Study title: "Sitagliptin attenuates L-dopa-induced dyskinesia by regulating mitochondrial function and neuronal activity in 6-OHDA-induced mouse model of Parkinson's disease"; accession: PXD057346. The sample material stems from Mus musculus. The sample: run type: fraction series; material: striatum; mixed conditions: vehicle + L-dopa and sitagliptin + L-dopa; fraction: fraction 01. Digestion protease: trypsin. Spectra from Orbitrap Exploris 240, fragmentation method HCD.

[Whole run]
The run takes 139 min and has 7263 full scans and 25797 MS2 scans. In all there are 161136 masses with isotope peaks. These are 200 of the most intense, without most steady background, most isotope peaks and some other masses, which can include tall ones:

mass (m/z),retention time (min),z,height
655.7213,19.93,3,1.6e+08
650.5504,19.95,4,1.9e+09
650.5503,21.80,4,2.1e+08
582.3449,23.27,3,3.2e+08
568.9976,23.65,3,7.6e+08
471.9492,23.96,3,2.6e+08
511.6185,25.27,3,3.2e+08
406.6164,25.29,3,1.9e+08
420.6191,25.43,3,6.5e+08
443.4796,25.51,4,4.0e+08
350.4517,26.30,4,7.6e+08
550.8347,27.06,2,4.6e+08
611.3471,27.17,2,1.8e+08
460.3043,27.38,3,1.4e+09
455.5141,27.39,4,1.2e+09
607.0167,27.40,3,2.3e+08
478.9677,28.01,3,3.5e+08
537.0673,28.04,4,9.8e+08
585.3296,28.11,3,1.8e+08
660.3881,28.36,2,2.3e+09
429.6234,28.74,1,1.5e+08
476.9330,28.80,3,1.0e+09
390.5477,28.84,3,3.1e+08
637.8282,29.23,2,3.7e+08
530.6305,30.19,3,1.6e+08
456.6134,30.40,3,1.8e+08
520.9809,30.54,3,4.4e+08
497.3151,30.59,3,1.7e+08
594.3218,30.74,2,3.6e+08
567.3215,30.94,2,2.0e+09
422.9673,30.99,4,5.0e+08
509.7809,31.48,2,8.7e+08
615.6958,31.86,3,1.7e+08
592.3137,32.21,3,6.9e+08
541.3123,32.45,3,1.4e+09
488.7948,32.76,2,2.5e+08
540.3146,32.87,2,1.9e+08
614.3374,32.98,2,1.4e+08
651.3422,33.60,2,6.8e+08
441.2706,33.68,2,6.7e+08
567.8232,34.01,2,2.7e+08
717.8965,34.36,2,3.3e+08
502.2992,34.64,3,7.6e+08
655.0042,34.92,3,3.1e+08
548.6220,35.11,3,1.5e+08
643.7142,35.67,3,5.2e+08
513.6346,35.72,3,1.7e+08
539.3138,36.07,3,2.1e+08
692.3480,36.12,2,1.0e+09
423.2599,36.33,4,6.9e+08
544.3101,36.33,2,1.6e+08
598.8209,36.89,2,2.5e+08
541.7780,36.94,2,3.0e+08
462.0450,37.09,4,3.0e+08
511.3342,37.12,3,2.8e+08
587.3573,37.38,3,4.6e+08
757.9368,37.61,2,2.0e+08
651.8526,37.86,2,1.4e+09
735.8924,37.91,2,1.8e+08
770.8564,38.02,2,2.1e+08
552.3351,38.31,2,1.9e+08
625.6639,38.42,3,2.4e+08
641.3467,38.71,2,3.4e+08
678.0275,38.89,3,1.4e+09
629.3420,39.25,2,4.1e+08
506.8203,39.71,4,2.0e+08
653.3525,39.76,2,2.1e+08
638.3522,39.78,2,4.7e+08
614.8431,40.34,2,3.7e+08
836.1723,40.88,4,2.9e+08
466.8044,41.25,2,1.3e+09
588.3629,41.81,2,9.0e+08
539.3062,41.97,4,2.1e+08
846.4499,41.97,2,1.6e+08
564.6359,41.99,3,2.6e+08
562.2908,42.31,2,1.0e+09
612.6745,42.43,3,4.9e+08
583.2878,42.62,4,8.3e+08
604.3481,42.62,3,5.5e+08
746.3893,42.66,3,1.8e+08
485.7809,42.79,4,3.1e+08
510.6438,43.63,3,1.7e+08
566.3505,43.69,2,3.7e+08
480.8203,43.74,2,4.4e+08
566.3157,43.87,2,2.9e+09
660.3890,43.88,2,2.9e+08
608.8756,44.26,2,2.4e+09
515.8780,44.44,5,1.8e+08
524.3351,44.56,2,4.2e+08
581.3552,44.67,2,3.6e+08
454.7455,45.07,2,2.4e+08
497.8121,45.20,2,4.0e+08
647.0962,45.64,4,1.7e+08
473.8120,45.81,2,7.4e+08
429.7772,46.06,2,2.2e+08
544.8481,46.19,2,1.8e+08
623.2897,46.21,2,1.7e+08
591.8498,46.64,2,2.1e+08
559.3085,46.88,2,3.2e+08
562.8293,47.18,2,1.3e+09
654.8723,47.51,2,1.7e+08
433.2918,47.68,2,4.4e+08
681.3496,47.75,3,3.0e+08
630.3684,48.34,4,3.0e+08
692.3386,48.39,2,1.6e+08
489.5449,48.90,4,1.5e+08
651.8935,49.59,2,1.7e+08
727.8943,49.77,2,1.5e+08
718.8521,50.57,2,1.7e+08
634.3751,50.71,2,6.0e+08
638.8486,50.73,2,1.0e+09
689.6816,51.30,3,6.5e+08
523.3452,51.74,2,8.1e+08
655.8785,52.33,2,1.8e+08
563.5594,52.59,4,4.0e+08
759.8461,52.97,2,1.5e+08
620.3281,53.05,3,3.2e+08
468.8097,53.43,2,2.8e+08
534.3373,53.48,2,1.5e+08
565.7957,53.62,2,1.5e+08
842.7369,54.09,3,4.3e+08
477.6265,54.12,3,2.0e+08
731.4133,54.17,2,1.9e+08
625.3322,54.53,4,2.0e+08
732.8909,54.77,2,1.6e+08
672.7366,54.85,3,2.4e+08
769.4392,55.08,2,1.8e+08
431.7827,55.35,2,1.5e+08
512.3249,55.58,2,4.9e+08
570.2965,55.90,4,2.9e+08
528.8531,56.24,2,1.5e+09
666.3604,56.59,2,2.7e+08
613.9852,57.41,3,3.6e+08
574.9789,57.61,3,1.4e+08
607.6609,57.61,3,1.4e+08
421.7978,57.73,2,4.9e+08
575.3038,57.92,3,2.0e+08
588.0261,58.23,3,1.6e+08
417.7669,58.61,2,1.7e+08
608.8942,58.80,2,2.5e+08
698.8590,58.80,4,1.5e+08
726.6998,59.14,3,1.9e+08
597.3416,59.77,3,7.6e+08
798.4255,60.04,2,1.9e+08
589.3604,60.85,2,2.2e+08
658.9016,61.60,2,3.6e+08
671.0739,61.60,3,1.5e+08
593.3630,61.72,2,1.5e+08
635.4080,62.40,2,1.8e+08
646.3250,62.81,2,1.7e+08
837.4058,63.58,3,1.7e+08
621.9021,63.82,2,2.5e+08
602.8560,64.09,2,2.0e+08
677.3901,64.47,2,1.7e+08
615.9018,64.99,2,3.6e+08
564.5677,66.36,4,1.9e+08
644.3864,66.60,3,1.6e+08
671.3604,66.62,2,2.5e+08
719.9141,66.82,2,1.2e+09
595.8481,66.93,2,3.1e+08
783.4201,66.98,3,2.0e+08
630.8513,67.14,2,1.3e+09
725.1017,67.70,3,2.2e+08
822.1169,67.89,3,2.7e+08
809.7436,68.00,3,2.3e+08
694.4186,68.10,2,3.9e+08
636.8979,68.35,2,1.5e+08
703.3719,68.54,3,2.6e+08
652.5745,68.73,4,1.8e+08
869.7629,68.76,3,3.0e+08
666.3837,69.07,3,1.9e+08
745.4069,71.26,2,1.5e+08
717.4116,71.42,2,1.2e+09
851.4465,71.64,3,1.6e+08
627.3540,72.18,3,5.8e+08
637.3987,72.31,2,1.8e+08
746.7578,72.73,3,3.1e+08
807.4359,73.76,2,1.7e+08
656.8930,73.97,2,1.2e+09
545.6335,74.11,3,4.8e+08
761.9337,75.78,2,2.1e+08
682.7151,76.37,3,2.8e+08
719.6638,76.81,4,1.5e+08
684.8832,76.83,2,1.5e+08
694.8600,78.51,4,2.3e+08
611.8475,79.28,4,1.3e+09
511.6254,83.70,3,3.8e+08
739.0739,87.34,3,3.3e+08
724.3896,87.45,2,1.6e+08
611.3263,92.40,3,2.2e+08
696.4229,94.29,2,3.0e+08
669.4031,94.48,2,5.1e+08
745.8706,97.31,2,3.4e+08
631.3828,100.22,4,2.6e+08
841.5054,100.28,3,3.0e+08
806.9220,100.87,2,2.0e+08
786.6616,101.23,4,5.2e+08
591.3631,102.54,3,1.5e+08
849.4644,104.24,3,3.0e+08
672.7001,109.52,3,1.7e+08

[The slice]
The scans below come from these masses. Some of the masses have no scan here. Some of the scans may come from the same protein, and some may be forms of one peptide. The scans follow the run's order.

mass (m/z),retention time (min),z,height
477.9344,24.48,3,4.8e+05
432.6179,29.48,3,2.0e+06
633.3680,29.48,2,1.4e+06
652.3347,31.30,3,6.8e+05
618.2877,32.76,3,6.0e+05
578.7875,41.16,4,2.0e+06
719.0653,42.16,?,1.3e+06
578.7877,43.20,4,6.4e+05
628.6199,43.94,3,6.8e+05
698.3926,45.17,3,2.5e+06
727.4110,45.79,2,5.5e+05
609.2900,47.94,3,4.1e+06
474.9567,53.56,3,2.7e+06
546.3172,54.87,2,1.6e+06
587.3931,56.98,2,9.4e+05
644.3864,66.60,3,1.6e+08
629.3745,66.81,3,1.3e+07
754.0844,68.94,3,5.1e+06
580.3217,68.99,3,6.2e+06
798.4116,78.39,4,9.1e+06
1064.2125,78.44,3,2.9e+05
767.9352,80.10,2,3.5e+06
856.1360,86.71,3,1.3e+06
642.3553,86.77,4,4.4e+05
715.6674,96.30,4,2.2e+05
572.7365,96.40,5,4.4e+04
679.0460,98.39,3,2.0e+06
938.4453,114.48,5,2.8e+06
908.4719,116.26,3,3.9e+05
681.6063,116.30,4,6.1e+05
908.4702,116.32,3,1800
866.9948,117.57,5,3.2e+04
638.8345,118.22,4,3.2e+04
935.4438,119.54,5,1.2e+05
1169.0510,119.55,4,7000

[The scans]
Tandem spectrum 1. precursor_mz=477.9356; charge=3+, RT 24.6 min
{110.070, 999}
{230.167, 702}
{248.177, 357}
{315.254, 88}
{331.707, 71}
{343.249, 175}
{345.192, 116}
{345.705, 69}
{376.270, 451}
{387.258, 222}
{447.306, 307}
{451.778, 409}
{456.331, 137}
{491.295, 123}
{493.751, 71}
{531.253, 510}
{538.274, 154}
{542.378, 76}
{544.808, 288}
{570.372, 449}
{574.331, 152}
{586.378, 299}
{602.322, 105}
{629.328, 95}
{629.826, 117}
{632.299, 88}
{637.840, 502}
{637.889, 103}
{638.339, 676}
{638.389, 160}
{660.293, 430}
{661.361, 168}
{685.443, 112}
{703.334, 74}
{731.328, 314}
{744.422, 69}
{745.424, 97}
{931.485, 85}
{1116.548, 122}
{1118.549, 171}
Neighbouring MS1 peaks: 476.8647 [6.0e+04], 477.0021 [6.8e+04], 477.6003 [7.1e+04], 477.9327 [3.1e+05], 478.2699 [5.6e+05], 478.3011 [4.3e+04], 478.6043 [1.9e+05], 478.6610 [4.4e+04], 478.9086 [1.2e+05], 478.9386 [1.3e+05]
Assignment: (tmt)-IINHSM(ox)DK(tmt)
Match probability: 0.90
Competing matches: none in contention
Interpreted peaks: {"110.07": "Imm-H", "230.17": "tag ion", "315.25": "a1", "343.25": "b1", "345.71": "b4-NH3 2+", "376.27": "y1", "456.33": "b2", "491.30": "y2", "542.38": "a3", "570.37": "b3", "574.33": "y3-CH4SO", "661.36": "y4-CH4SO"}

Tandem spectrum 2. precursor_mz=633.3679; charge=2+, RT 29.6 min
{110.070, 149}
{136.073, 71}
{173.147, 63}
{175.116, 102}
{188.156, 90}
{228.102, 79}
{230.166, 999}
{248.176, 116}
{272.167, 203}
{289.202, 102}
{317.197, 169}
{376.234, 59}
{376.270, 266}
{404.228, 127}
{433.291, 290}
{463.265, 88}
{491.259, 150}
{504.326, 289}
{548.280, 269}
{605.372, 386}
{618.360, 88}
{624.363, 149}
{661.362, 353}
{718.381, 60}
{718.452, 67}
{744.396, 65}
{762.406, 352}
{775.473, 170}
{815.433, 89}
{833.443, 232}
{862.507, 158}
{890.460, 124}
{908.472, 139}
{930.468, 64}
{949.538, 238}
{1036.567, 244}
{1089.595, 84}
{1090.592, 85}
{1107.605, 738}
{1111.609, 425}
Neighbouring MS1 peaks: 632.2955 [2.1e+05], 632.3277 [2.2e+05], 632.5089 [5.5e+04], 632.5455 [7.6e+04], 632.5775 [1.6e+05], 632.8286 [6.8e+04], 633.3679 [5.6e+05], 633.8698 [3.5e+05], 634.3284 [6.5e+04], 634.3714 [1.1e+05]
Assignment: (tmt)-SSSGLTAGK(tmt)
Match probability: 0.99
Competing matches: none in contention
Interpreted peaks: {"230.17": "tag ion", "289.20": "a1", "317.20": "b1", "376.23": "a2", "376.27": "y1", "404.23": "b2", "433.29": "y2", "463.27": "a3", "491.26": "b3", "504.33": "y3", "548.28": "b4", "605.37": "y4", "624.36": "precursor-H2O 2+", "661.36": "b5", "718.45": "y5", "744.40": "b6-H2O", "762.41": "b6", "775.47": "y6", "815.43": "b7-H2O", "833.44": "b7", "862.51": "y7", "890.46": "b8", "949.54": "y8"}

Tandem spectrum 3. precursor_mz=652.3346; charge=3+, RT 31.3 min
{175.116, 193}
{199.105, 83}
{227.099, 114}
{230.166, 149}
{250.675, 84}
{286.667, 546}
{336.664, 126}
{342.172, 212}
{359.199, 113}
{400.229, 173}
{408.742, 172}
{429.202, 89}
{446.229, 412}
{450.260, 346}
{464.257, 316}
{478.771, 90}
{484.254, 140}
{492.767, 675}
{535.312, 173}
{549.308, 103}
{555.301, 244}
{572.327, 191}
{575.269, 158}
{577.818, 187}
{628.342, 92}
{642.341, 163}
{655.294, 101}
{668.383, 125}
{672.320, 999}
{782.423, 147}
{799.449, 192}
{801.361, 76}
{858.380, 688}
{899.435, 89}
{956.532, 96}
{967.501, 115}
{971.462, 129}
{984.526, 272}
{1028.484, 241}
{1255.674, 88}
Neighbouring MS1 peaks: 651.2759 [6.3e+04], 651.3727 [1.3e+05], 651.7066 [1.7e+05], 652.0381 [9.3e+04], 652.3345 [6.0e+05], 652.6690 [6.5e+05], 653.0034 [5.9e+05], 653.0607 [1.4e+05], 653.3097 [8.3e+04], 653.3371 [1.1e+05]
Assignment: (tmt)-RADLNQGIGEPQ(deam)SPSR
Match probability: 0.99
Competing matches: none in contention
Interpreted peaks: {"175.12": "y1", "199.11": "int. EP-CO", "227.10": "int. EP", "230.17": "tag ion", "286.67": "b3 2+", "336.66": "y6 2+", "342.17": "y3-NH3", "359.20": "y3", "400.23": "b5 2+", "429.20": "y4-NH3", "446.23": "y4", "464.26": "b6 2+", "484.25": "b7-NH3 2+", "492.77": "b7 2+", "549.31": "b8 2+", "555.30": "b3-NH3", "572.33": "b3", "575.27": "y5", "577.82": "b9 2+", "642.34": "b10 2+", "655.29": "y6-NH3", "668.38": "b4-NH3", "672.32": "y6", "782.42": "b5-NH3", "799.45": "b5", "801.36": "y7", "858.38": "y8", "956.53": "a7", "967.50": "b7-NH3", "971.46": "y9", "984.53": "b7", "1028.48": "y10"}

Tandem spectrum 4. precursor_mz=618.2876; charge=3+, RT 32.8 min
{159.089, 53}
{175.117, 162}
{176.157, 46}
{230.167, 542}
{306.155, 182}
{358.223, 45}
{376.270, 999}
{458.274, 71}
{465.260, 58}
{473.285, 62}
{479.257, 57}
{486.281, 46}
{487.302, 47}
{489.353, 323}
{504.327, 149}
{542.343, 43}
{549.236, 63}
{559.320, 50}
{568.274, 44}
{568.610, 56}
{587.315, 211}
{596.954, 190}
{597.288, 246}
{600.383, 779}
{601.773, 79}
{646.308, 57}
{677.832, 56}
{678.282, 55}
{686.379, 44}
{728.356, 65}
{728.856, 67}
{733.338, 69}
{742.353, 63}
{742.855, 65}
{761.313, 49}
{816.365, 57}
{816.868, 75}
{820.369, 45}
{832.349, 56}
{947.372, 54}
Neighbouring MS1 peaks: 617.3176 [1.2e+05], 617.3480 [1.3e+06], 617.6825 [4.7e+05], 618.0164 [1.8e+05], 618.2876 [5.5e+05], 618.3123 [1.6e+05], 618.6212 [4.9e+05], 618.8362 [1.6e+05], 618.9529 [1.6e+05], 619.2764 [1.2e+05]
Assignment: (tmt)-VEEVRDAM(ox)ENEMR
Match probability: 0.99
Competing matches: none in contention
Interpreted peaks: {"175.12": "y1", "230.17": "tag ion", "306.16": "y2", "458.27": "b2", "479.26": "b6 2+", "549.24": "y4", "559.32": "a3", "587.32": "b3", "596.95": "precursor-CH4SO 3+", "597.29": "precursor-CH4SO 3+ isotope", "678.28": "y5", "686.38": "b4", "761.31": "y6-CH4SO", "832.35": "y7-CH4SO", "947.37": "y8-CH4SO"}

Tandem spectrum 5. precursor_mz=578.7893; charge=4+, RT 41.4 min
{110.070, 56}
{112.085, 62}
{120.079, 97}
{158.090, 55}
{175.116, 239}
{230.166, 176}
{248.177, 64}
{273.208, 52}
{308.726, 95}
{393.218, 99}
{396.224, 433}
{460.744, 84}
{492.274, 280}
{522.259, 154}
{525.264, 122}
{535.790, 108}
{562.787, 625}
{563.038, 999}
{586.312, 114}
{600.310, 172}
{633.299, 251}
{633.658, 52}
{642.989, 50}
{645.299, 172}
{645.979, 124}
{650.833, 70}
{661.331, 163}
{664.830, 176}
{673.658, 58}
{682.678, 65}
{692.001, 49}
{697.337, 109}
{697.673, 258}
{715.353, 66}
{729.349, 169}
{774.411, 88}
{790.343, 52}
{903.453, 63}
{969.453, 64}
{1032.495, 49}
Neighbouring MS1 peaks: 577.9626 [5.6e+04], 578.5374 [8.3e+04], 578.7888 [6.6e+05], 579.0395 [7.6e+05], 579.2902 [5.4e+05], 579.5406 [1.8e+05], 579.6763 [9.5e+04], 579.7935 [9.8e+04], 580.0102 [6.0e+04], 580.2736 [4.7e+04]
Assignment: (tmt)-M(ox)K(tmt)DT(-h2o)DSEEEIREAFR
Match probability: 0.40
Competing matches: (tmt)-M(ox)K(tmt)D(-h2o)TDSEEEIREAFR (prob. 0.25); (tmt)-M(ox)K(tmt)DTD(-h2o)SEEEIREAFR (prob. 0.20)
The doubt is over which residue is modified.
Interpreted peaks for the leading candidate: {"112.09": "Imm-R-NH3", "120.08": "Imm-F", "158.09": "y1-NH3", "175.12": "y1", "230.17": "tag ion", "393.22": "y3", "396.22": "y6 2+", "460.74": "y7 2+", "522.26": "y4", "525.26": "y8 2+", "562.79": "precursor-CH4SO 4+", "563.04": "precursor-CH4SO 4+ isotope", "633.30": "y10 2+", "645.98": "y14 3+", "661.33": "y5-NH3", "774.41": "y6-NH3", "903.45": "y7-NH3", "1032.50": "y8-NH3"}

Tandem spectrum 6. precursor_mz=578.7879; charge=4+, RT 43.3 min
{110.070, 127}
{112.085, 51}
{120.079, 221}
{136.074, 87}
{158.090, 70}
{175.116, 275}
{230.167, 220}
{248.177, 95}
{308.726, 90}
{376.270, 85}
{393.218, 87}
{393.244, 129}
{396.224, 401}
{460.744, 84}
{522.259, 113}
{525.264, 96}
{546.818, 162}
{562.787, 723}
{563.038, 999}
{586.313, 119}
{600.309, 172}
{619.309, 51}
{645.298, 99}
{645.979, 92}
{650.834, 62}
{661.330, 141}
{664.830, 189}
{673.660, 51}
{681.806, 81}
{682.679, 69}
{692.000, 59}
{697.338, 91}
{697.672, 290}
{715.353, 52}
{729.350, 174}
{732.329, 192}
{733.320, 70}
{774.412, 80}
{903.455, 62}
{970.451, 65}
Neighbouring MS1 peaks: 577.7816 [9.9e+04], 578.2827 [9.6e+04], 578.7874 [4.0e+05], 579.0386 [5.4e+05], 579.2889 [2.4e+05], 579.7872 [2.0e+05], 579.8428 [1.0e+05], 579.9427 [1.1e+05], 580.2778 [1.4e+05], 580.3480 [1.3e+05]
Assignment: (tmt)-M(ox)K(tmt)DTDS(-h2o)EEEIREAFR
Match probability: 0.45
Competing matches: (tmt)-M(ox)K(tmt)DTD(-h2o)SEEEIREAFR (prob. 0.25); (tmt)-M(ox)K(tmt)DTDSE(-h2o)EEIREAFR (prob. 0.10); (tmt)-M(ox)K(tmt)DT(-h2o)DSEEEIREAFR (prob. 0.05)
The doubt is over which residue is modified.
Interpreted peaks for the leading candidate: {"112.09": "Imm-R-NH3", "120.08": "Imm-F", "158.09": "y1-NH3", "175.12": "y1", "230.17": "tag ion", "393.22": "y3", "396.22": "y6 2+", "460.74": "y7 2+", "522.26": "y4", "525.26": "y8 2+", "562.79": "precursor-CH4SO 4+", "563.04": "precursor-CH4SO 4+ isotope", "645.98": "y14 3+", "661.33": "y5-NH3", "681.81": "y11 2+", "732.33": "y12 2+", "774.41": "y6-NH3", "903.46": "y7-NH3"}

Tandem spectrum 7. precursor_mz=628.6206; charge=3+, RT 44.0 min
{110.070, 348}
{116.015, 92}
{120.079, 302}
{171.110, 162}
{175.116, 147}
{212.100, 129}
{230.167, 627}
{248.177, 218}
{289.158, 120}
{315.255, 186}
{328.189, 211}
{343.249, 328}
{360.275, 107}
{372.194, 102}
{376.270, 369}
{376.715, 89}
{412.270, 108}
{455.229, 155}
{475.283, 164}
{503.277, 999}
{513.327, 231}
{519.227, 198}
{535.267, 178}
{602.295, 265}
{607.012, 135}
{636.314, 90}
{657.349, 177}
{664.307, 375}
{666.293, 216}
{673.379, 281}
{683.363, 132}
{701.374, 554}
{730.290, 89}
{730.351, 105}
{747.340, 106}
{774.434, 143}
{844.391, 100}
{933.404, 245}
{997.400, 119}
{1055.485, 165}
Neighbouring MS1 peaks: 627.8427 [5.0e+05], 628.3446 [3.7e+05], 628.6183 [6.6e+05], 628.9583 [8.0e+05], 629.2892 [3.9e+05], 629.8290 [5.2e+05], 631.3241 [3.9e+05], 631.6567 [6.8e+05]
Assignment: (tmt)-IC(cam)PTPNNQFM(ox)M(ox)GGR
Match probability: 0.90
Competing matches: none in contention
Interpreted peaks: {"120.08": "Imm-F", "175.12": "y1", "230.17": "tag ion", "289.16": "y3", "315.26": "a1", "343.25": "b1", "372.19": "y4-CH4SO", "475.28": "a2", "503.28": "b2", "519.23": "y5-CH4SO", "666.29": "y6-CH4SO", "673.38": "a4", "683.36": "b4-H2O", "701.37": "b4", "730.29": "y6"}

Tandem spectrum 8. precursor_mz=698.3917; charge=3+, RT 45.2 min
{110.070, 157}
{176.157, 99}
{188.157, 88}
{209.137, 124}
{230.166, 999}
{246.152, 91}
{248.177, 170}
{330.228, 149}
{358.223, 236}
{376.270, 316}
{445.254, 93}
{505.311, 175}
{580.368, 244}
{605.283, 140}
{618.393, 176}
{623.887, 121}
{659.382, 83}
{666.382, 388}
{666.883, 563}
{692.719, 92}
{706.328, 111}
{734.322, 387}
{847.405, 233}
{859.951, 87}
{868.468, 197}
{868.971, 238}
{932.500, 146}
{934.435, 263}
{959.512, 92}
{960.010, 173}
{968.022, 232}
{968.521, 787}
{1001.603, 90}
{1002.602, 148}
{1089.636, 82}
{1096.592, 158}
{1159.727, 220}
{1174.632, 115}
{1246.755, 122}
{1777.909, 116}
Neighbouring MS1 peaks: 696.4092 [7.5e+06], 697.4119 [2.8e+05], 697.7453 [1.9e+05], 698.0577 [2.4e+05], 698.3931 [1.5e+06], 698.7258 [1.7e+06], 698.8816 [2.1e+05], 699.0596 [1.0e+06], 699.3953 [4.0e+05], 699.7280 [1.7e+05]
Assignment: (tmt)-QSC(cam)ELSPSK(tmt)LEK(tmt)
Match probability: 0.99
Competing matches: none in contention
Interpreted peaks: {"230.17": "tag ion", "330.23": "a1", "358.22": "b1", "376.27": "y1", "445.25": "b2", "505.31": "y2", "580.37": "y6 2+", "605.28": "b3", "618.39": "y3", "623.89": "y7 2+", "692.72": "precursor-NH3 3+", "706.33": "a4", "734.32": "b4", "847.41": "b5", "868.47": "y11 2+", "868.97": "y11 2+ isotope", "934.44": "b6", "1159.73": "y6", "1246.76": "y7"}

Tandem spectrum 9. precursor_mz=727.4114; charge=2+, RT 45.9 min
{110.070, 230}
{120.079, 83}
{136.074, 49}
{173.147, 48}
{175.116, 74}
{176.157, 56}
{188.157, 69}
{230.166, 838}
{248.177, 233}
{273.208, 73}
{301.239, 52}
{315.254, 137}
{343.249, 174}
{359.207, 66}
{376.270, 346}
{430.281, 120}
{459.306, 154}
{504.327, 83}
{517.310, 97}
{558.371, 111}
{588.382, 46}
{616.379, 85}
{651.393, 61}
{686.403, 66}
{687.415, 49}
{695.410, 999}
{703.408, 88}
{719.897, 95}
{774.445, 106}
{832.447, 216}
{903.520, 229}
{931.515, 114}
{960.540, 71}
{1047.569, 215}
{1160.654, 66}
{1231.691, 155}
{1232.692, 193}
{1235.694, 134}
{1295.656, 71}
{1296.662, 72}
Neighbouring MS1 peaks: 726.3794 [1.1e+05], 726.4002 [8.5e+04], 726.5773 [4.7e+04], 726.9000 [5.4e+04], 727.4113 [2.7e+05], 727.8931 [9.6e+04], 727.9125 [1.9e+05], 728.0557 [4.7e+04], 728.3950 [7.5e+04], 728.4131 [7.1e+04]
Assignment: (tmt)-ISSVSEVM(ox)K(tmt)
Match probability: 0.99
Competing matches: none in contention
Interpreted peaks: {"230.17": "tag ion", "315.25": "a1", "343.25": "b1", "376.27": "y1", "430.28": "b2", "459.31": "y2-CH4SO", "517.31": "b3", "558.37": "y3-CH4SO", "588.38": "a4", "616.38": "b4", "687.42": "y4-CH4SO", "695.41": "precursor-CH4SO 2+", "703.41": "b5", "774.45": "y5-CH4SO", "832.45": "b6", "903.52": "a7", "931.52": "b7", "960.54": "y7-CH4SO", "1047.57": "y8-CH4SO"}

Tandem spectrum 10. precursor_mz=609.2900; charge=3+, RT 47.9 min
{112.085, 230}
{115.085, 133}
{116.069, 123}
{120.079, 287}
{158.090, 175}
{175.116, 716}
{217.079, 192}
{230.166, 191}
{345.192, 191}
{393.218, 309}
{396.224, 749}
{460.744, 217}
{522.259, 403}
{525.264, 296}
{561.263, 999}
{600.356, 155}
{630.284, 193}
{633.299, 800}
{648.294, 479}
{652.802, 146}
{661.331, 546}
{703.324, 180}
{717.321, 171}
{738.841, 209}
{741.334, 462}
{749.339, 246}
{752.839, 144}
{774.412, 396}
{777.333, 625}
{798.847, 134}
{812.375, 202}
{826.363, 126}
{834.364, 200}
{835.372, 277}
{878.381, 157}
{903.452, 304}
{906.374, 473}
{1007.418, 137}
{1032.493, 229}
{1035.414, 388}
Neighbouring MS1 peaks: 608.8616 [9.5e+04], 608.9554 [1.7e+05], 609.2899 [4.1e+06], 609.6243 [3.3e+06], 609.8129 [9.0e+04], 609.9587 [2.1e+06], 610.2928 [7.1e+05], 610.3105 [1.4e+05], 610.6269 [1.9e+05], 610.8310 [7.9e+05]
Assignment: (tmt)-DTDSEEEIREAFR
Match probability: 0.99
Competing matches: none in contention
Interpreted peaks: {"112.09": "Imm-R-NH3", "120.08": "Imm-F", "158.09": "y1-NH3", "175.12": "y1", "217.08": "int. TD", "230.17": "tag ion", "345.19": "b1", "393.22": "y3", "396.22": "y6 2+", "460.74": "y7 2+", "522.26": "y4", "525.26": "y8 2+", "561.26": "b3", "630.28": "b4-H2O", "633.30": "y10 2+", "648.29": "b4", "652.80": "b9 2+", "661.33": "y5-NH3", "717.32": "b10 2+", "741.33": "y12 2+", "749.34": "a5", "752.84": "b11 2+", "774.41": "y6-NH3", "777.33": "b5", "878.38": "a6", "903.45": "y7-NH3", "906.37": "b6", "1007.42": "a7", "1032.49": "y8-NH3", "1035.41": "b7"}

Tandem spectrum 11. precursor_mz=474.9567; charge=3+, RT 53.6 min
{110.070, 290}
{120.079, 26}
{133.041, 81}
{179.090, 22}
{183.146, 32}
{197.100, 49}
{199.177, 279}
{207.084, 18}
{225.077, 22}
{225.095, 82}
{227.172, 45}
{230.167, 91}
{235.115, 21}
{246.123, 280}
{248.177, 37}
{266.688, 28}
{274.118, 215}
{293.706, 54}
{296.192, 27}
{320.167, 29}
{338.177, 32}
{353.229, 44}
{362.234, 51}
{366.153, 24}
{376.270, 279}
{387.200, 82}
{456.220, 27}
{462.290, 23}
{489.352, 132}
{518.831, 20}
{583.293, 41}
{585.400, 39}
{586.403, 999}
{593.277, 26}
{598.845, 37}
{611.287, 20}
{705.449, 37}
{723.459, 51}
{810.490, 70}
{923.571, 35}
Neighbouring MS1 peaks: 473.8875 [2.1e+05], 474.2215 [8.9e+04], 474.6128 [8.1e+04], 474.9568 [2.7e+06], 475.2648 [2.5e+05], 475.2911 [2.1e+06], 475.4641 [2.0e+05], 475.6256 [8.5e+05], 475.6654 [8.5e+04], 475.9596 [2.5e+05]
Assignment: not identified

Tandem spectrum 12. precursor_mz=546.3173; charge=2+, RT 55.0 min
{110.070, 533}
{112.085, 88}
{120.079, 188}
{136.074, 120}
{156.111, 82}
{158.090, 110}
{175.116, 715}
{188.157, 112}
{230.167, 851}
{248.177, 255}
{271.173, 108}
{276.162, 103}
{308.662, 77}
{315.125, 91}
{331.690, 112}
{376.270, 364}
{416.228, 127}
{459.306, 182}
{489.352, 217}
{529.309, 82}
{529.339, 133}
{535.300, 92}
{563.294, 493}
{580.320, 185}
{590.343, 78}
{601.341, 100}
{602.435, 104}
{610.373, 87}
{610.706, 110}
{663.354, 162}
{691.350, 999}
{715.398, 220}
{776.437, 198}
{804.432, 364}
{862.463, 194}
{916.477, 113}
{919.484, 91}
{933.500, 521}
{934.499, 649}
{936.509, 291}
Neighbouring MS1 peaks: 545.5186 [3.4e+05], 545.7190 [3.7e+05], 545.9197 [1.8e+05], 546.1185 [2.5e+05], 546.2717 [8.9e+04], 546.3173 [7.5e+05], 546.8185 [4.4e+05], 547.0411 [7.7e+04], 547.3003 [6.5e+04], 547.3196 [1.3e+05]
Assignment: (tmt)-FGEQILR
Match probability: 0.98
Competing matches: none in contention
Interpreted peaks: {"112.09": "Imm-R-NH3", "120.08": "Imm-F", "158.09": "y1-NH3", "175.12": "y1", "230.17": "tag ion", "271.17": "y2-NH3", "315.13": "int. GEQ", "529.34": "y4", "535.30": "a3", "563.29": "b3", "663.35": "a4", "691.35": "b4", "715.40": "y6", "776.44": "a5", "804.43": "b5"}

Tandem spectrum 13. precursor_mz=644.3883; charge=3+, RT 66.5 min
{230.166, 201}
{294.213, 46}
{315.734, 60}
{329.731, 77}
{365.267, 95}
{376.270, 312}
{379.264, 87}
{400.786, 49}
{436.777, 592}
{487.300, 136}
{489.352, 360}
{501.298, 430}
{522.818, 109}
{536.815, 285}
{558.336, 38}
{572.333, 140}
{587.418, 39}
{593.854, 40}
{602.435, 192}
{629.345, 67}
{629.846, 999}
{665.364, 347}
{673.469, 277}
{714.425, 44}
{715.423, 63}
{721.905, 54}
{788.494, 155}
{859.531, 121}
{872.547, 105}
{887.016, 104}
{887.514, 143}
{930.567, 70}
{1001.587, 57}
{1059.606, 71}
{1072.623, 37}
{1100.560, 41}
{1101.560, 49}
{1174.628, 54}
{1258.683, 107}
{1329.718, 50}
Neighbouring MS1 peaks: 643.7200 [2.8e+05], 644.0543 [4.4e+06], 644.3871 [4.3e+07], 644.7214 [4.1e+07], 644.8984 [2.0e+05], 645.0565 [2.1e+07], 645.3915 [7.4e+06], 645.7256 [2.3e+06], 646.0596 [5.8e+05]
Assignment: (tmt)-K(tmt)AVDEAADALLK(tmt)
Match probability: 0.99
Competing matches: none in contention
Interpreted peaks: {"230.17": "tag ion", "294.21": "b1 2+", "329.73": "b2 2+", "376.27": "y1", "379.26": "b3 2+", "436.78": "b4 2+", "489.35": "y2", "501.30": "b5 2+", "536.82": "b6 2+", "572.33": "b7 2+", "587.42": "b1", "602.44": "y3", "629.85": "b8 2+", "665.36": "b9 2+", "673.47": "y4", "721.91": "b10 2+", "788.49": "y5", "859.53": "y6", "872.55": "b4", "930.57": "y7", "1001.59": "b5", "1059.61": "y8", "1072.62": "b6", "1174.63": "y9", "1258.68": "b8", "1329.72": "b9"}

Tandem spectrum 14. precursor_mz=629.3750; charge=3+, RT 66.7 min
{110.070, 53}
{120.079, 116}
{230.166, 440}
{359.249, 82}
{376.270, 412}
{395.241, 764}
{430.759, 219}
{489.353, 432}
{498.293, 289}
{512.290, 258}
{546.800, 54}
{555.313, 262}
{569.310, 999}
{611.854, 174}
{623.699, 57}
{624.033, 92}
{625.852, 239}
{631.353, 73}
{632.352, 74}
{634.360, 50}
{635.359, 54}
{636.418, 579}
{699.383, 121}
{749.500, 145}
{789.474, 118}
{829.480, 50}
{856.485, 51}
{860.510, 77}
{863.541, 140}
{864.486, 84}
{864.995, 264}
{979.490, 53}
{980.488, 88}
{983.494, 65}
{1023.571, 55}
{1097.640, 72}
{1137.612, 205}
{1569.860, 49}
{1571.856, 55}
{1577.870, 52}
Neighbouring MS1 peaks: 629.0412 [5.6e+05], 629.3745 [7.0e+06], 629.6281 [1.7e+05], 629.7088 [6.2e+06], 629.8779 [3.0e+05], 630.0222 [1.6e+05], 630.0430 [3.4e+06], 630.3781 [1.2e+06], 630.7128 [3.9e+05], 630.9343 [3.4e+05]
Assignment: (tmt)-SK(tmt)DAYNIFLK(tmt)
Match probability: 0.99
Competing matches: none in contention
Interpreted peaks: {"120.08": "Imm-F", "230.17": "tag ion", "376.27": "y1", "395.24": "b3 2+", "430.76": "b4 2+", "489.35": "y2", "512.29": "b5 2+", "569.31": "b6 2+", "623.70": "precursor-NH3 3+", "624.03": "precursor-NH3 3+ isotope", "625.85": "b7 2+", "636.42": "y3", "699.38": "b8 2+", "749.50": "y4", "789.47": "b3", "860.51": "b4", "863.54": "y5", "1023.57": "b5", "1097.64": "y7", "1137.61": "b6"}

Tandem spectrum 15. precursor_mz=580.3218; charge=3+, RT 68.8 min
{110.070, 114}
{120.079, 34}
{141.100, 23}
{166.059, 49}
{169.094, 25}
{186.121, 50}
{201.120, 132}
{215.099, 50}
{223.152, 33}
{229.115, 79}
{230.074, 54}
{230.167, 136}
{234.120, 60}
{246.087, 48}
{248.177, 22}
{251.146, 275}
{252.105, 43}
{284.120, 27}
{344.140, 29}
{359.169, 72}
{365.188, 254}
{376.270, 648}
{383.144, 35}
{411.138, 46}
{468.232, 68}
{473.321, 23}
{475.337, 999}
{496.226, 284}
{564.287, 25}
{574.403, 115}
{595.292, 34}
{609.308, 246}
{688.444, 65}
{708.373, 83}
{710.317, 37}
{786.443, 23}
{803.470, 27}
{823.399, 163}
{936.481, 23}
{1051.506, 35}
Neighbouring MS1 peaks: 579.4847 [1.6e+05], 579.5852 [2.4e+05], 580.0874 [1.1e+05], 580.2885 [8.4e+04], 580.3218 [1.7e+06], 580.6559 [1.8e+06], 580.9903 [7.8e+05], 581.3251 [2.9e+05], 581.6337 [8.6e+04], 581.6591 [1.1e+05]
Assignment: LHNMIVDLDNVVK(tmt)
Match probability: 0.99
Competing matches: none in contention
Interpreted peaks: {"110.07": "Imm-H", "201.12": "int. DL-CO", "215.10": "int. VD", "223.15": "a2", "229.12": "int. DL", "230.07": "int. DN", "230.17": "tag ion", "246.09": "int. NM", "251.15": "b2", "252.11": "int. HN", "344.14": "int. DLD", "359.17": "int. NMI", "365.19": "b3", "376.27": "y1", "383.14": "int. HNM", "468.23": "a4", "475.34": "y2", "496.23": "b4", "574.40": "y3", "609.31": "b5", "688.44": "y4", "708.37": "b6", "786.44": "y5-NH3", "803.47": "y5", "823.40": "b7", "936.48": "b8", "1051.51": "b9"}

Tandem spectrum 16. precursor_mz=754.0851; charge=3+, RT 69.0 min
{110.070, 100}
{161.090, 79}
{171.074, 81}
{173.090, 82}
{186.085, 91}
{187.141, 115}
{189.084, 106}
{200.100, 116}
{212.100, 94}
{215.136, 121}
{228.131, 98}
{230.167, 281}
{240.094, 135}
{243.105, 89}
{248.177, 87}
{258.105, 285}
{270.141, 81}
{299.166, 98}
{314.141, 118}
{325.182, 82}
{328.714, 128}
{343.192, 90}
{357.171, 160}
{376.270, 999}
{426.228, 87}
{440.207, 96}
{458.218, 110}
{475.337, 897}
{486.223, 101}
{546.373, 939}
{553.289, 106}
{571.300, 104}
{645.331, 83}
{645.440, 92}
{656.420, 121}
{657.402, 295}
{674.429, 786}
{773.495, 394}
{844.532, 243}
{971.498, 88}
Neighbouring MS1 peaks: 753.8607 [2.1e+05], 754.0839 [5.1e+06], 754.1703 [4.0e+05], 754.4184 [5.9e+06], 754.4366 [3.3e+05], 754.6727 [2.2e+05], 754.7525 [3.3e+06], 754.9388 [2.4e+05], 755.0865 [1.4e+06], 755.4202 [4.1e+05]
Assignment: TSSVTLQTITAQNAAVQAVK(tmt)
Match probability: 0.90
Competing matches: none in contention
Interpreted peaks: {"161.09": "a2", "171.07": "b2-H2O", "173.09": "int. TA", "186.09": "int. NA", "187.14": "int. TL-CO", "189.08": "b2", "200.10": "int. AQ", "215.14": "int. TL", "228.13": "int. VQ", "230.17": "tag ion", "243.11": "int. QN", "258.11": "b3-H2O", "299.17": "int. AVQ", "314.14": "int. AQN", "325.18": "int. TLQ-H2O", "343.19": "int. TLQ", "357.17": "b4-H2O", "376.27": "y1", "458.22": "b5-H2O", "475.34": "y2", "546.37": "y3", "571.30": "b6-H2O", "656.42": "y4-H2O", "657.40": "y4-NH3", "674.43": "y4", "773.50": "y5", "844.53": "y6"}

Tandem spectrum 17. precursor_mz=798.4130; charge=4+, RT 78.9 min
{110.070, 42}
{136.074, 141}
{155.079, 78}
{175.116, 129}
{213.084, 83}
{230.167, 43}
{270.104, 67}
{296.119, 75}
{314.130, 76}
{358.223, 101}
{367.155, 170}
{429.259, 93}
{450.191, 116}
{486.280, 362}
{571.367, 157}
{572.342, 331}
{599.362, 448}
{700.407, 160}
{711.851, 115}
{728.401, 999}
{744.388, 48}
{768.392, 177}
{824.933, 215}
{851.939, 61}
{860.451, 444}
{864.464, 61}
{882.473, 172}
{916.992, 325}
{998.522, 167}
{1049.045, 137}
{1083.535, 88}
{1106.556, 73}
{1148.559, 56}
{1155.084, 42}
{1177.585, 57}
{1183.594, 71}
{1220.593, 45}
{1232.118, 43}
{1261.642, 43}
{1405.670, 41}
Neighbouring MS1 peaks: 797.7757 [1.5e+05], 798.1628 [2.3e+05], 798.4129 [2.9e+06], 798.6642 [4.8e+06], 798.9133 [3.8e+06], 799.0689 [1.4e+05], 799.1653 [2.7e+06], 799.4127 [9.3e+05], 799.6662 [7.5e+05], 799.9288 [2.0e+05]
Assignment: (tmt)-QAGIEPGPDTYLALLNAHAERGDIGQVR
Match probability: 0.99
Competing matches: none in contention
Interpreted peaks: {"110.07": "Imm-H", "136.07": "Imm-Y", "155.08": "int. PG", "175.12": "y1", "213.08": "int. PD", "230.17": "tag ion", "270.10": "int. GPD", "296.12": "int. PDT-H2O", "314.13": "int. PDT", "358.22": "b1", "367.16": "int. PGPD", "429.26": "b2", "486.28": "b3", "571.37": "a4", "572.34": "y5", "599.36": "b4", "700.41": "a5", "711.85": "y13 2+", "728.40": "b5", "744.39": "y7", "768.39": "y14 2+", "824.93": "y15 2+", "851.94": "y16-NH3 2+", "860.45": "y16 2+", "864.46": "b7-H2O", "882.47": "b7", "916.99": "y17 2+", "998.52": "y18 2+", "1049.05": "y19 2+", "1083.54": "y10-NH3", "1106.56": "y20 2+", "1155.08": "y21 2+", "1177.59": "b10-H2O", "1183.59": "y22 2+", "1220.59": "y11-NH3", "1232.12": "y23 2+", "1405.67": "y13-NH3"}

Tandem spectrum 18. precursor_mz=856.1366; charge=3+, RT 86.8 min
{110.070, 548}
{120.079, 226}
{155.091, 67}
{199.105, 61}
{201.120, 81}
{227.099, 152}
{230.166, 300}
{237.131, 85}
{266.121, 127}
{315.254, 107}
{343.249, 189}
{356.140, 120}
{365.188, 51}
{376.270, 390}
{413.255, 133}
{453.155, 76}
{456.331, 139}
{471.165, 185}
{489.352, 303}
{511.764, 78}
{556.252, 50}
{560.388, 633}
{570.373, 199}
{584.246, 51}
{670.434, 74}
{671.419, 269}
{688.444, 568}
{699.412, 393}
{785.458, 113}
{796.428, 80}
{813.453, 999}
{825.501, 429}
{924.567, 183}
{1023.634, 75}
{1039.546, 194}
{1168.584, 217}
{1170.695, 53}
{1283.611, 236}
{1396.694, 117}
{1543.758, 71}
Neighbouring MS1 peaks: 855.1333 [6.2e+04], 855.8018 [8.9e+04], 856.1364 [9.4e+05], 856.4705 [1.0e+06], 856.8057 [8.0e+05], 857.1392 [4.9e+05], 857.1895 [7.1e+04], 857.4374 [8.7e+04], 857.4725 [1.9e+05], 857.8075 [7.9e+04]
Assignment: (tmt)-ILNENPEEN(deam)LFVVHQAIK(tmt)
Match probability: 0.99
Competing matches: none in contention
Interpreted peaks: {"110.07": "Imm-H", "120.08": "Imm-F", "199.11": "int. PE-CO", "227.10": "int. PE", "230.17": "tag ion", "237.13": "int. VH", "266.12": "int. HQ", "315.25": "a1", "343.25": "b1", "356.14": "int. PEE", "365.19": "int. VHQ", "376.27": "y1", "413.26": "y5 2+", "456.33": "b2", "471.17": "int. PEEN(deam)", "489.35": "y2", "560.39": "y3", "570.37": "b3", "584.25": "int. PEEN(deam)L", "670.43": "y4-H2O", "671.42": "y4-NH3", "688.44": "y4", "699.41": "b4", "785.46": "a5", "796.43": "b5-NH3", "813.45": "b5", "825.50": "y5", "924.57": "y6", "1023.63": "y7", "1039.55": "b7", "1168.58": "b8", "1170.70": "y8", "1283.61": "b9", "1396.69": "b10", "1543.76": "b11"}

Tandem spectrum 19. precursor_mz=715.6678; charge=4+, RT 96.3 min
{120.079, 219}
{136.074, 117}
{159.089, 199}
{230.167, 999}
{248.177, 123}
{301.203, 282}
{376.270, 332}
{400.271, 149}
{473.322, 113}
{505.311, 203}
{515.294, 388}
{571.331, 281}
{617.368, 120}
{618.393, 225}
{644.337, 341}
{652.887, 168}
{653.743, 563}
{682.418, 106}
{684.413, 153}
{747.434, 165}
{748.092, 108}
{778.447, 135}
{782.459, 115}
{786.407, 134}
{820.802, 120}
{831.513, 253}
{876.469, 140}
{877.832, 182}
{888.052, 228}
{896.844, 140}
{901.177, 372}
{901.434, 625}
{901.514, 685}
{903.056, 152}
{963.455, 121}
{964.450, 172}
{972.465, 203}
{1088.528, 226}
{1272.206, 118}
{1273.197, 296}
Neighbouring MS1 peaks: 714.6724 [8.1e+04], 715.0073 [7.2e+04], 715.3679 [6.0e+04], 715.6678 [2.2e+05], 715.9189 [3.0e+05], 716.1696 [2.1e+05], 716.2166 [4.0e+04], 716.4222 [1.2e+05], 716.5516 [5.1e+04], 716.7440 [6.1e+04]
Assignment: (tmt)-AVDEAADALLK(tmt)AK(tmt)EELEK(tmt)
Match probability: 0.99
Competing matches: none in contention
Interpreted peaks: {"230.17": "tag ion", "301.20": "b1", "376.27": "y1", "400.27": "b2", "505.31": "y2", "515.29": "b3", "617.37": "y6 2+", "618.39": "y3", "644.34": "b4", "652.89": "y7 2+", "653.74": "y11 3+", "747.43": "y4", "748.09": "b15 3+", "778.45": "b11 2+", "782.46": "y15 3+", "786.41": "b6", "820.80": "y16 3+", "831.51": "y8 2+", "876.47": "y5", "888.05": "y9 2+", "901.43": "b7", "972.47": "b8"}

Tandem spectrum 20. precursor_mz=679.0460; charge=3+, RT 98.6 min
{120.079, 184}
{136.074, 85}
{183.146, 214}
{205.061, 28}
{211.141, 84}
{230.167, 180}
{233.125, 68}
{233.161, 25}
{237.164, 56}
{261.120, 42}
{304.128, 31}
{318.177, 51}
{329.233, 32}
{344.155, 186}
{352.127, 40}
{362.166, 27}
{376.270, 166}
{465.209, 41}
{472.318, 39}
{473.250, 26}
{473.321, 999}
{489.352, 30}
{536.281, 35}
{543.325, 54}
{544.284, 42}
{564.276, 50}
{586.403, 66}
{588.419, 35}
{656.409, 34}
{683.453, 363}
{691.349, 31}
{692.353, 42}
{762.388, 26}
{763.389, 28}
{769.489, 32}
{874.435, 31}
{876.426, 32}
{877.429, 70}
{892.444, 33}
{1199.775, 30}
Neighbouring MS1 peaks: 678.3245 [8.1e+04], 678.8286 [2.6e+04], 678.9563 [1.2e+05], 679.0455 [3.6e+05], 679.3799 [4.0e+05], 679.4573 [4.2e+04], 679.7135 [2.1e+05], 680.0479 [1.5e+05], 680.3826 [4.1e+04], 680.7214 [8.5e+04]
Assignment: LFGM(ox)VLGSAPYTVPLPK(tmt)
Match probability: 0.99
Competing matches: none in contention
Interpreted peaks: {"120.08": "Imm-F", "136.07": "Imm-Y", "183.15": "int. PL-CO", "205.06": "int. GM(ox)", "211.14": "int. PL", "230.17": "tag ion", "233.13": "int. PY-CO", "233.16": "a2", "237.16": "y2 2+", "261.12": "int. PY", "304.13": "int. GM(ox)V", "318.18": "b3", "344.16": "int. PYT-H2O", "352.13": "int. FGM(ox)", "362.17": "int. PYT", "376.27": "y1", "465.21": "b4", "473.32": "y2", "536.28": "a5", "564.28": "b5", "586.40": "y3", "683.45": "y4", "874.44": "b9-H2O", "892.44": "b9"}

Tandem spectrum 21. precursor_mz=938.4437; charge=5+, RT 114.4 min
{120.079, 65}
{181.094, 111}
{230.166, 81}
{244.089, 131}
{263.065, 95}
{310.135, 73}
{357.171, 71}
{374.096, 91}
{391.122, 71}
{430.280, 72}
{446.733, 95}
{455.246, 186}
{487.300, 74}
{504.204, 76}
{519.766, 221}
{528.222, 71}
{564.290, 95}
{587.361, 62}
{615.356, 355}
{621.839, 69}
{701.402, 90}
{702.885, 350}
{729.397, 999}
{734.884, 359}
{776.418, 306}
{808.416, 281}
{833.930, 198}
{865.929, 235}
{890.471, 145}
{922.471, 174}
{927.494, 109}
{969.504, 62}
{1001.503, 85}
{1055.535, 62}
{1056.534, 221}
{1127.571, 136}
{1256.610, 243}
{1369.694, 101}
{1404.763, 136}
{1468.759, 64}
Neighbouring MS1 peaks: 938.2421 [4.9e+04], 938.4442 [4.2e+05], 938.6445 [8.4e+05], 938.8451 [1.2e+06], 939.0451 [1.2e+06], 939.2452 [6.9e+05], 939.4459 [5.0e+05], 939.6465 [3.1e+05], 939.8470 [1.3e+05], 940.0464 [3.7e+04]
Assignment: (tmt)-SLGQNPTEAELQDM(ox)INEVDADGNGTIDFPEFLTM(ox)MARK(tmt)
Match probability: 0.50
Competing matches: (tmt)-SLGQNPTEAELQDM(ox)INEVDADGNGTIDFPEFLTMM(ox)ARK(tmt) (prob. 0.40)
The doubt is over which residue is modified.
Interpreted peaks for the leading candidate: {"120.08": "Imm-F", "230.17": "tag ion", "244.09": "int. QD", "263.07": "int. DM(ox)", "357.17": "int. LQD", "391.12": "int. QDM(ox)", "430.28": "b2", "487.30": "b3", "504.20": "int. LQDM(ox)", "528.22": "int. PTEAE", "587.36": "a4", "615.36": "b4", "621.84": "y8 2+", "701.40": "a5", "702.89": "y10-CH4SO 2+", "729.40": "b5", "734.88": "y10 2+", "776.42": "y11-CH4SO 2+", "808.42": "y11 2+", "833.93": "y12-CH4SO 2+", "865.93": "y12 2+", "890.47": "y13-CH4SO 2+", "922.47": "y13 2+", "927.49": "b7", "969.50": "y15-CH4SO 2+", "1001.50": "y15 2+", "1056.53": "b8", "1127.57": "b9", "1256.61": "b10", "1369.69": "b11", "1404.76": "y10-CH4SO", "1468.76": "y10"}

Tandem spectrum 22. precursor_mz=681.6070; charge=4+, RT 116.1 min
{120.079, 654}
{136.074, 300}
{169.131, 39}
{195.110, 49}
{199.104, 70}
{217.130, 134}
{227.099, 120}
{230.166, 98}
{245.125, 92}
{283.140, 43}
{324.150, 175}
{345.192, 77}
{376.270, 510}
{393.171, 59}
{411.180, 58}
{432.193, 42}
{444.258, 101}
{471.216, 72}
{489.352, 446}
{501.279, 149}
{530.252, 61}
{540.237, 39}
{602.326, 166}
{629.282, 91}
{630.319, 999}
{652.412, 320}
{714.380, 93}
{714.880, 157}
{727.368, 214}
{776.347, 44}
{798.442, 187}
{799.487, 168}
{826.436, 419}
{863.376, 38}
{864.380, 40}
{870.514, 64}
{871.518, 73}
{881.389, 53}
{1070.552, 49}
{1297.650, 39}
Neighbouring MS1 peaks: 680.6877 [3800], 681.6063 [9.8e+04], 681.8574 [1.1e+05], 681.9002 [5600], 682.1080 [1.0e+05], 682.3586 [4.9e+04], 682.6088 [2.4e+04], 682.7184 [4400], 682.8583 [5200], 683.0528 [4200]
Assignment: (tmt)-DVGEPVPFPEPPESFAFYIK(tmt)
Match probability: 0.99
Competing matches: none in contention
Interpreted peaks: {"120.08": "Imm-F", "136.07": "Imm-Y", "195.11": "int. PP", "199.10": "int. EP-CO", "217.13": "int. PF-CO", "227.10": "int. EP", "230.17": "tag ion", "245.13": "int. PF", "324.15": "int. PEP", "345.19": "b1", "376.27": "y1", "411.18": "int. PPES", "444.26": "b2", "471.22": "int. PFPE", "489.35": "y2", "501.28": "b3", "602.33": "a4", "629.28": "int. PPESFA", "630.32": "b4", "652.41": "y3", "714.38": "y10 2+", "714.88": "y10 2+ isotope", "727.37": "b5", "798.44": "a6", "826.44": "b6", "870.51": "y5", "1070.55": "b8"}

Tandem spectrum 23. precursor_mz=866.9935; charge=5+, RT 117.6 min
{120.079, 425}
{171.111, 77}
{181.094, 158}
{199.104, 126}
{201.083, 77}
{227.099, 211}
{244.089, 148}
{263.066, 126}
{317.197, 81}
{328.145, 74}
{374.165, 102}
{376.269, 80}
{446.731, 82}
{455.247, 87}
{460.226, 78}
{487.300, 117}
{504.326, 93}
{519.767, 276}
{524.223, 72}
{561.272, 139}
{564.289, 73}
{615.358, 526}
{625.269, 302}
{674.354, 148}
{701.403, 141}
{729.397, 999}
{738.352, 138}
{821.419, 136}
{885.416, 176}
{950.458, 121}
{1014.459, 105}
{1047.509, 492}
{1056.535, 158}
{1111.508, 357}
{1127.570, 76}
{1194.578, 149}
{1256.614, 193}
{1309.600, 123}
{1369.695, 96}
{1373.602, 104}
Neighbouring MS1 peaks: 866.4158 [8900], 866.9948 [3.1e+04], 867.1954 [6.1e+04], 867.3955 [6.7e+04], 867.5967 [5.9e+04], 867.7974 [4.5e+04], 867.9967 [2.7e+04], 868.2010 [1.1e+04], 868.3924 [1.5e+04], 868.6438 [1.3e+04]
Assignment: (tmt)-SLGQNPTEAELQDM(ox)INEVDADGNGTIDFPEFLTMM(ox)AR
Match probability: 0.60
Competing matches: (tmt)-SLGQNPTEAELQDM(ox)INEVDADGNGTIDFPEFLTM(ox)MAR (prob. 0.25)
The doubt is over which residue is modified.
Interpreted peaks for the leading candidate: {"120.08": "Imm-F", "171.11": "int. LG", "181.09": "int. PT-H2O", "199.10": "int. PT", "201.08": "int. EA", "227.10": "int. PE", "244.09": "int. QD", "263.07": "int. DM(ox)", "317.20": "b1", "328.15": "int. PTE", "374.17": "int. FPE", "460.23": "y4-CH4SO", "487.30": "b3", "524.22": "y4", "561.27": "y5-CH4SO", "615.36": "b4", "625.27": "y5", "674.35": "y6-CH4SO", "701.40": "a5", "729.40": "b5", "738.35": "y6", "821.42": "y7-CH4SO", "885.42": "y7", "950.46": "y8-CH4SO", "1014.46": "y8", "1047.51": "y9-CH4SO", "1056.54": "b8", "1111.51": "y9", "1127.57": "b9", "1194.58": "y10-CH4SO", "1256.61": "b10", "1309.60": "y11-CH4SO", "1369.70": "b11", "1373.60": "y11"}

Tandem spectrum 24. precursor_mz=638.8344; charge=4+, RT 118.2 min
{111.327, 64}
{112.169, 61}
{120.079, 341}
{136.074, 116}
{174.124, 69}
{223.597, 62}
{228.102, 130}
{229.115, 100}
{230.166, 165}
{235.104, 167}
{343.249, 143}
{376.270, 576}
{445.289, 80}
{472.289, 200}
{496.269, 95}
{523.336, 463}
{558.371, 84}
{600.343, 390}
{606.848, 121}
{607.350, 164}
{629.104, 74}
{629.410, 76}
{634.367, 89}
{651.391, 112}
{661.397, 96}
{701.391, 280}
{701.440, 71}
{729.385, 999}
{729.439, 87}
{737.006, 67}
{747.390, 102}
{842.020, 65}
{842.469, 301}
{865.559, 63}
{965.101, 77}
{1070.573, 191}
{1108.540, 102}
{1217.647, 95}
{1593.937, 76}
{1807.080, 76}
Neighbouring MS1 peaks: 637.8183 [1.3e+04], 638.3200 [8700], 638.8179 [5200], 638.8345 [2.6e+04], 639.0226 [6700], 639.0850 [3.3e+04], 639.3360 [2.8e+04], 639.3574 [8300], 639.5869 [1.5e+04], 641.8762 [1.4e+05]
Assignment: (tmt)-LEQEILDFINDNNNQFK(tmt)
Match probability: 0.99
Competing matches: none in contention
Interpreted peaks: {"120.08": "Imm-F", "229.12": "int. LD", "230.17": "tag ion", "343.25": "b1", "376.27": "y1", "472.29": "b2", "523.34": "y2", "600.34": "b3", "634.37": "y3-NH3", "651.39": "y3", "701.39": "a4", "729.39": "b4", "842.47": "b5", "1070.57": "b7", "1108.54": "y7", "1217.65": "b8"}

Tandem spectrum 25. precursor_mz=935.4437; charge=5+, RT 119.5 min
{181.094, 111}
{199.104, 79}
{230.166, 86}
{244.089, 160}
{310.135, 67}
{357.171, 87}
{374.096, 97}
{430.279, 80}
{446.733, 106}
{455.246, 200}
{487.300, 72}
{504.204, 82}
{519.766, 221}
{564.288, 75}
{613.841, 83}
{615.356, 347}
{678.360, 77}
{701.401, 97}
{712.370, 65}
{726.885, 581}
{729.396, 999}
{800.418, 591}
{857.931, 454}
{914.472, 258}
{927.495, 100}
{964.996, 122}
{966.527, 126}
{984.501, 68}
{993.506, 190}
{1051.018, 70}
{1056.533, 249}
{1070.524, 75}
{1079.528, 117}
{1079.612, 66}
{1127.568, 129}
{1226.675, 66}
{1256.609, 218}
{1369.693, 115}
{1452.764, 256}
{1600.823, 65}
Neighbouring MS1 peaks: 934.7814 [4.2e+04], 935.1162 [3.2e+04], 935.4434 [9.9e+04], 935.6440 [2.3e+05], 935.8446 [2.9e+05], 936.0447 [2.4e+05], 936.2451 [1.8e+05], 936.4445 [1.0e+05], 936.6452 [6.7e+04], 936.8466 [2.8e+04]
Assignment: (tmt)-SLGQNPTEAELQDM(ox)INEVDADGN(deam)GTIDFPEFLTMMARK(tmt)
Match probability: 0.98
Competing matches: none in contention
Interpreted peaks: {"181.09": "int. PT-H2O", "199.10": "int. PT", "230.17": "tag ion", "244.09": "int. QD", "357.17": "int. LQD", "430.28": "b2", "487.30": "b3", "504.20": "int. LQDM(ox)", "613.84": "y8 2+", "615.36": "b4", "678.36": "y9 2+", "701.40": "a5", "712.37": "b5-NH3", "726.89": "y10 2+", "729.40": "b5", "800.42": "y11 2+", "857.93": "y12 2+", "914.47": "y13 2+", "927.50": "b7", "965.00": "y14 2+", "966.53": "y6", "984.50": "y15-H2O 2+", "993.51": "y15 2+", "1051.02": "y16 2+", "1056.53": "b8", "1070.52": "y17-H2O 2+", "1079.53": "y17 2+", "1079.61": "y7", "1127.57": "b9", "1226.68": "y8", "1256.61": "b10", "1369.69": "b11", "1452.76": "y10"}

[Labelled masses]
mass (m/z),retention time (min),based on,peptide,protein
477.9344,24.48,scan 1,(tmt)-IINHSM(ox)DK(tmt),Chd3
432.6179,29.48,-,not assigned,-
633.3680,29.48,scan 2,(tmt)-SSSGLTAGK(tmt),Immt
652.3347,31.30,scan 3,(tmt)-RADLNQGIGEPQ(deam)SPSR,Efhd2
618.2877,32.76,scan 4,(tmt)-VEEVRDAM(ox)ENEMR,Immt
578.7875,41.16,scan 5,(tmt)-M(ox)K(tmt)DT(-h2o)DSEEEIREAFR (site uncertain),Calm1 (or a close relative)
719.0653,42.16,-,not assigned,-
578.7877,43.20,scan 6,(tmt)-M(ox)K(tmt)DTDS(-h2o)EEEIREAFR (site uncertain),Calm1 (or a close relative)
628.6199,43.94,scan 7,(tmt)-IC(cam)PTPNNQFM(ox)M(ox)GGR,Rasa1
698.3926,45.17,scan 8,(tmt)-QSC(cam)ELSPSK(tmt)LEK(tmt),Rasa1
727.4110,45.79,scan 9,(tmt)-ISSVSEVM(ox)K(tmt),Immt
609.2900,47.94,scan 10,(tmt)-DTDSEEEIREAFR,Calm1 (or a close relative)
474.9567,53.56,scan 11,not assigned,-
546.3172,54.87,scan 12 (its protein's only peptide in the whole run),(tmt)-FGEQILR,Actr6 (rests on one peptide)
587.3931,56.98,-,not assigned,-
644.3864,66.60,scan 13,(tmt)-K(tmt)AVDEAADALLK(tmt),Immt
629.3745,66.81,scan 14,(tmt)-SK(tmt)DAYNIFLK(tmt),Lrpprc
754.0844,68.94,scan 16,TSSVTLQTITAQNAAVQAVK(tmt),Immt
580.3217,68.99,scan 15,LHNMIVDLDNVVK(tmt),Immt
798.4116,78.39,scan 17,(tmt)-QAGIEPGPDTYLALLNAHAERGDIGQVR,Lrpprc
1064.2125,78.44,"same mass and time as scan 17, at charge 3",(tmt)-QAGIEPGPDTYLALLNAHAERGDIGQVR,Lrpprc
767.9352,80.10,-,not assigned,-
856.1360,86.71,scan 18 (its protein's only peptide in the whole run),(tmt)-ILNENPEEN(deam)LFVVHQAIK(tmt),Ermn (rests on one peptide)
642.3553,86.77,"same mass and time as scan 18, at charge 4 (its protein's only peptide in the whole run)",(tmt)-ILNENPEEN(deam)LFVVHQAIK(tmt),Ermn (rests on one peptide)
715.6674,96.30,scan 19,(tmt)-AVDEAADALLK(tmt)AK(tmt)EELEK(tmt),Immt
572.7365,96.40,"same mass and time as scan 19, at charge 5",(tmt)-AVDEAADALLK(tmt)AK(tmt)EELEK(tmt),Immt
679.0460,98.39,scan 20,LFGM(ox)VLGSAPYTVPLPK(tmt),Immt
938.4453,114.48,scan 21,(tmt)-SLGQNPTEAELQDM(ox)INEVDADGNGTIDFPEFLTM(ox)MARK(tmt) (site uncertain),Calm1
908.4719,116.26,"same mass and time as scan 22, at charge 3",(tmt)-DVGEPVPFPEPPESFAFYIK(tmt),Lrpprc
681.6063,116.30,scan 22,(tmt)-DVGEPVPFPEPPESFAFYIK(tmt),Lrpprc
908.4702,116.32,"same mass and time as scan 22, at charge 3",(tmt)-DVGEPVPFPEPPESFAFYIK(tmt),Lrpprc
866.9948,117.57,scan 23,(tmt)-SLGQNPTEAELQDM(ox)INEVDADGNGTIDFPEFLTMM(ox)AR (site uncertain),Calm1
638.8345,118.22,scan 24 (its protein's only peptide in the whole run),(tmt)-LEQEILDFINDNNNQFK(tmt),R3hdm2 (rests on one peptide)
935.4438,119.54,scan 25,(tmt)-SLGQNPTEAELQDM(ox)INEVDADGN(deam)GTIDFPEFLTMMARK(tmt),Calm1
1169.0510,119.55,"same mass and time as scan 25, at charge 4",(tmt)-SLGQNPTEAELQDM(ox)INEVDADGN(deam)GTIDFPEFLTMMARK(tmt),Calm1

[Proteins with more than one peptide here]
- Scans 2, 4, 9, 13, 15, 16, 19 and 20: 8 peptides of MICOS complex subunit Mic60 (Immt, Q8CAQ8). These scans cover residues 37-45, 85-101, 111-119, 230-249, 285-303, 330-342 and 467-479 of its 757 residues.
- Scans 5, 6, 10, 21, 23 and 25: 4 peptides of Calmodulin-1 (Calm1, P0DP26). These scans cover residues 39-91 of its 149 residues. 2 of the peptides could also come from a close relative.
- Scans 7 and 8: 2 peptides of Ras GTPase-activating protein 1 (Rasa1, E9PYG6). These scans cover residues 392-405 and 817-828 of its 1038 residues.
- Scans 14, 17 and 22: 3 peptides of Leucine-rich PPR motif-containing protein, mitochondrial (Lrpprc, Q6PB66). These scans cover residues 259-286, 1047-1056 and 1363-1382 of its 1392 residues.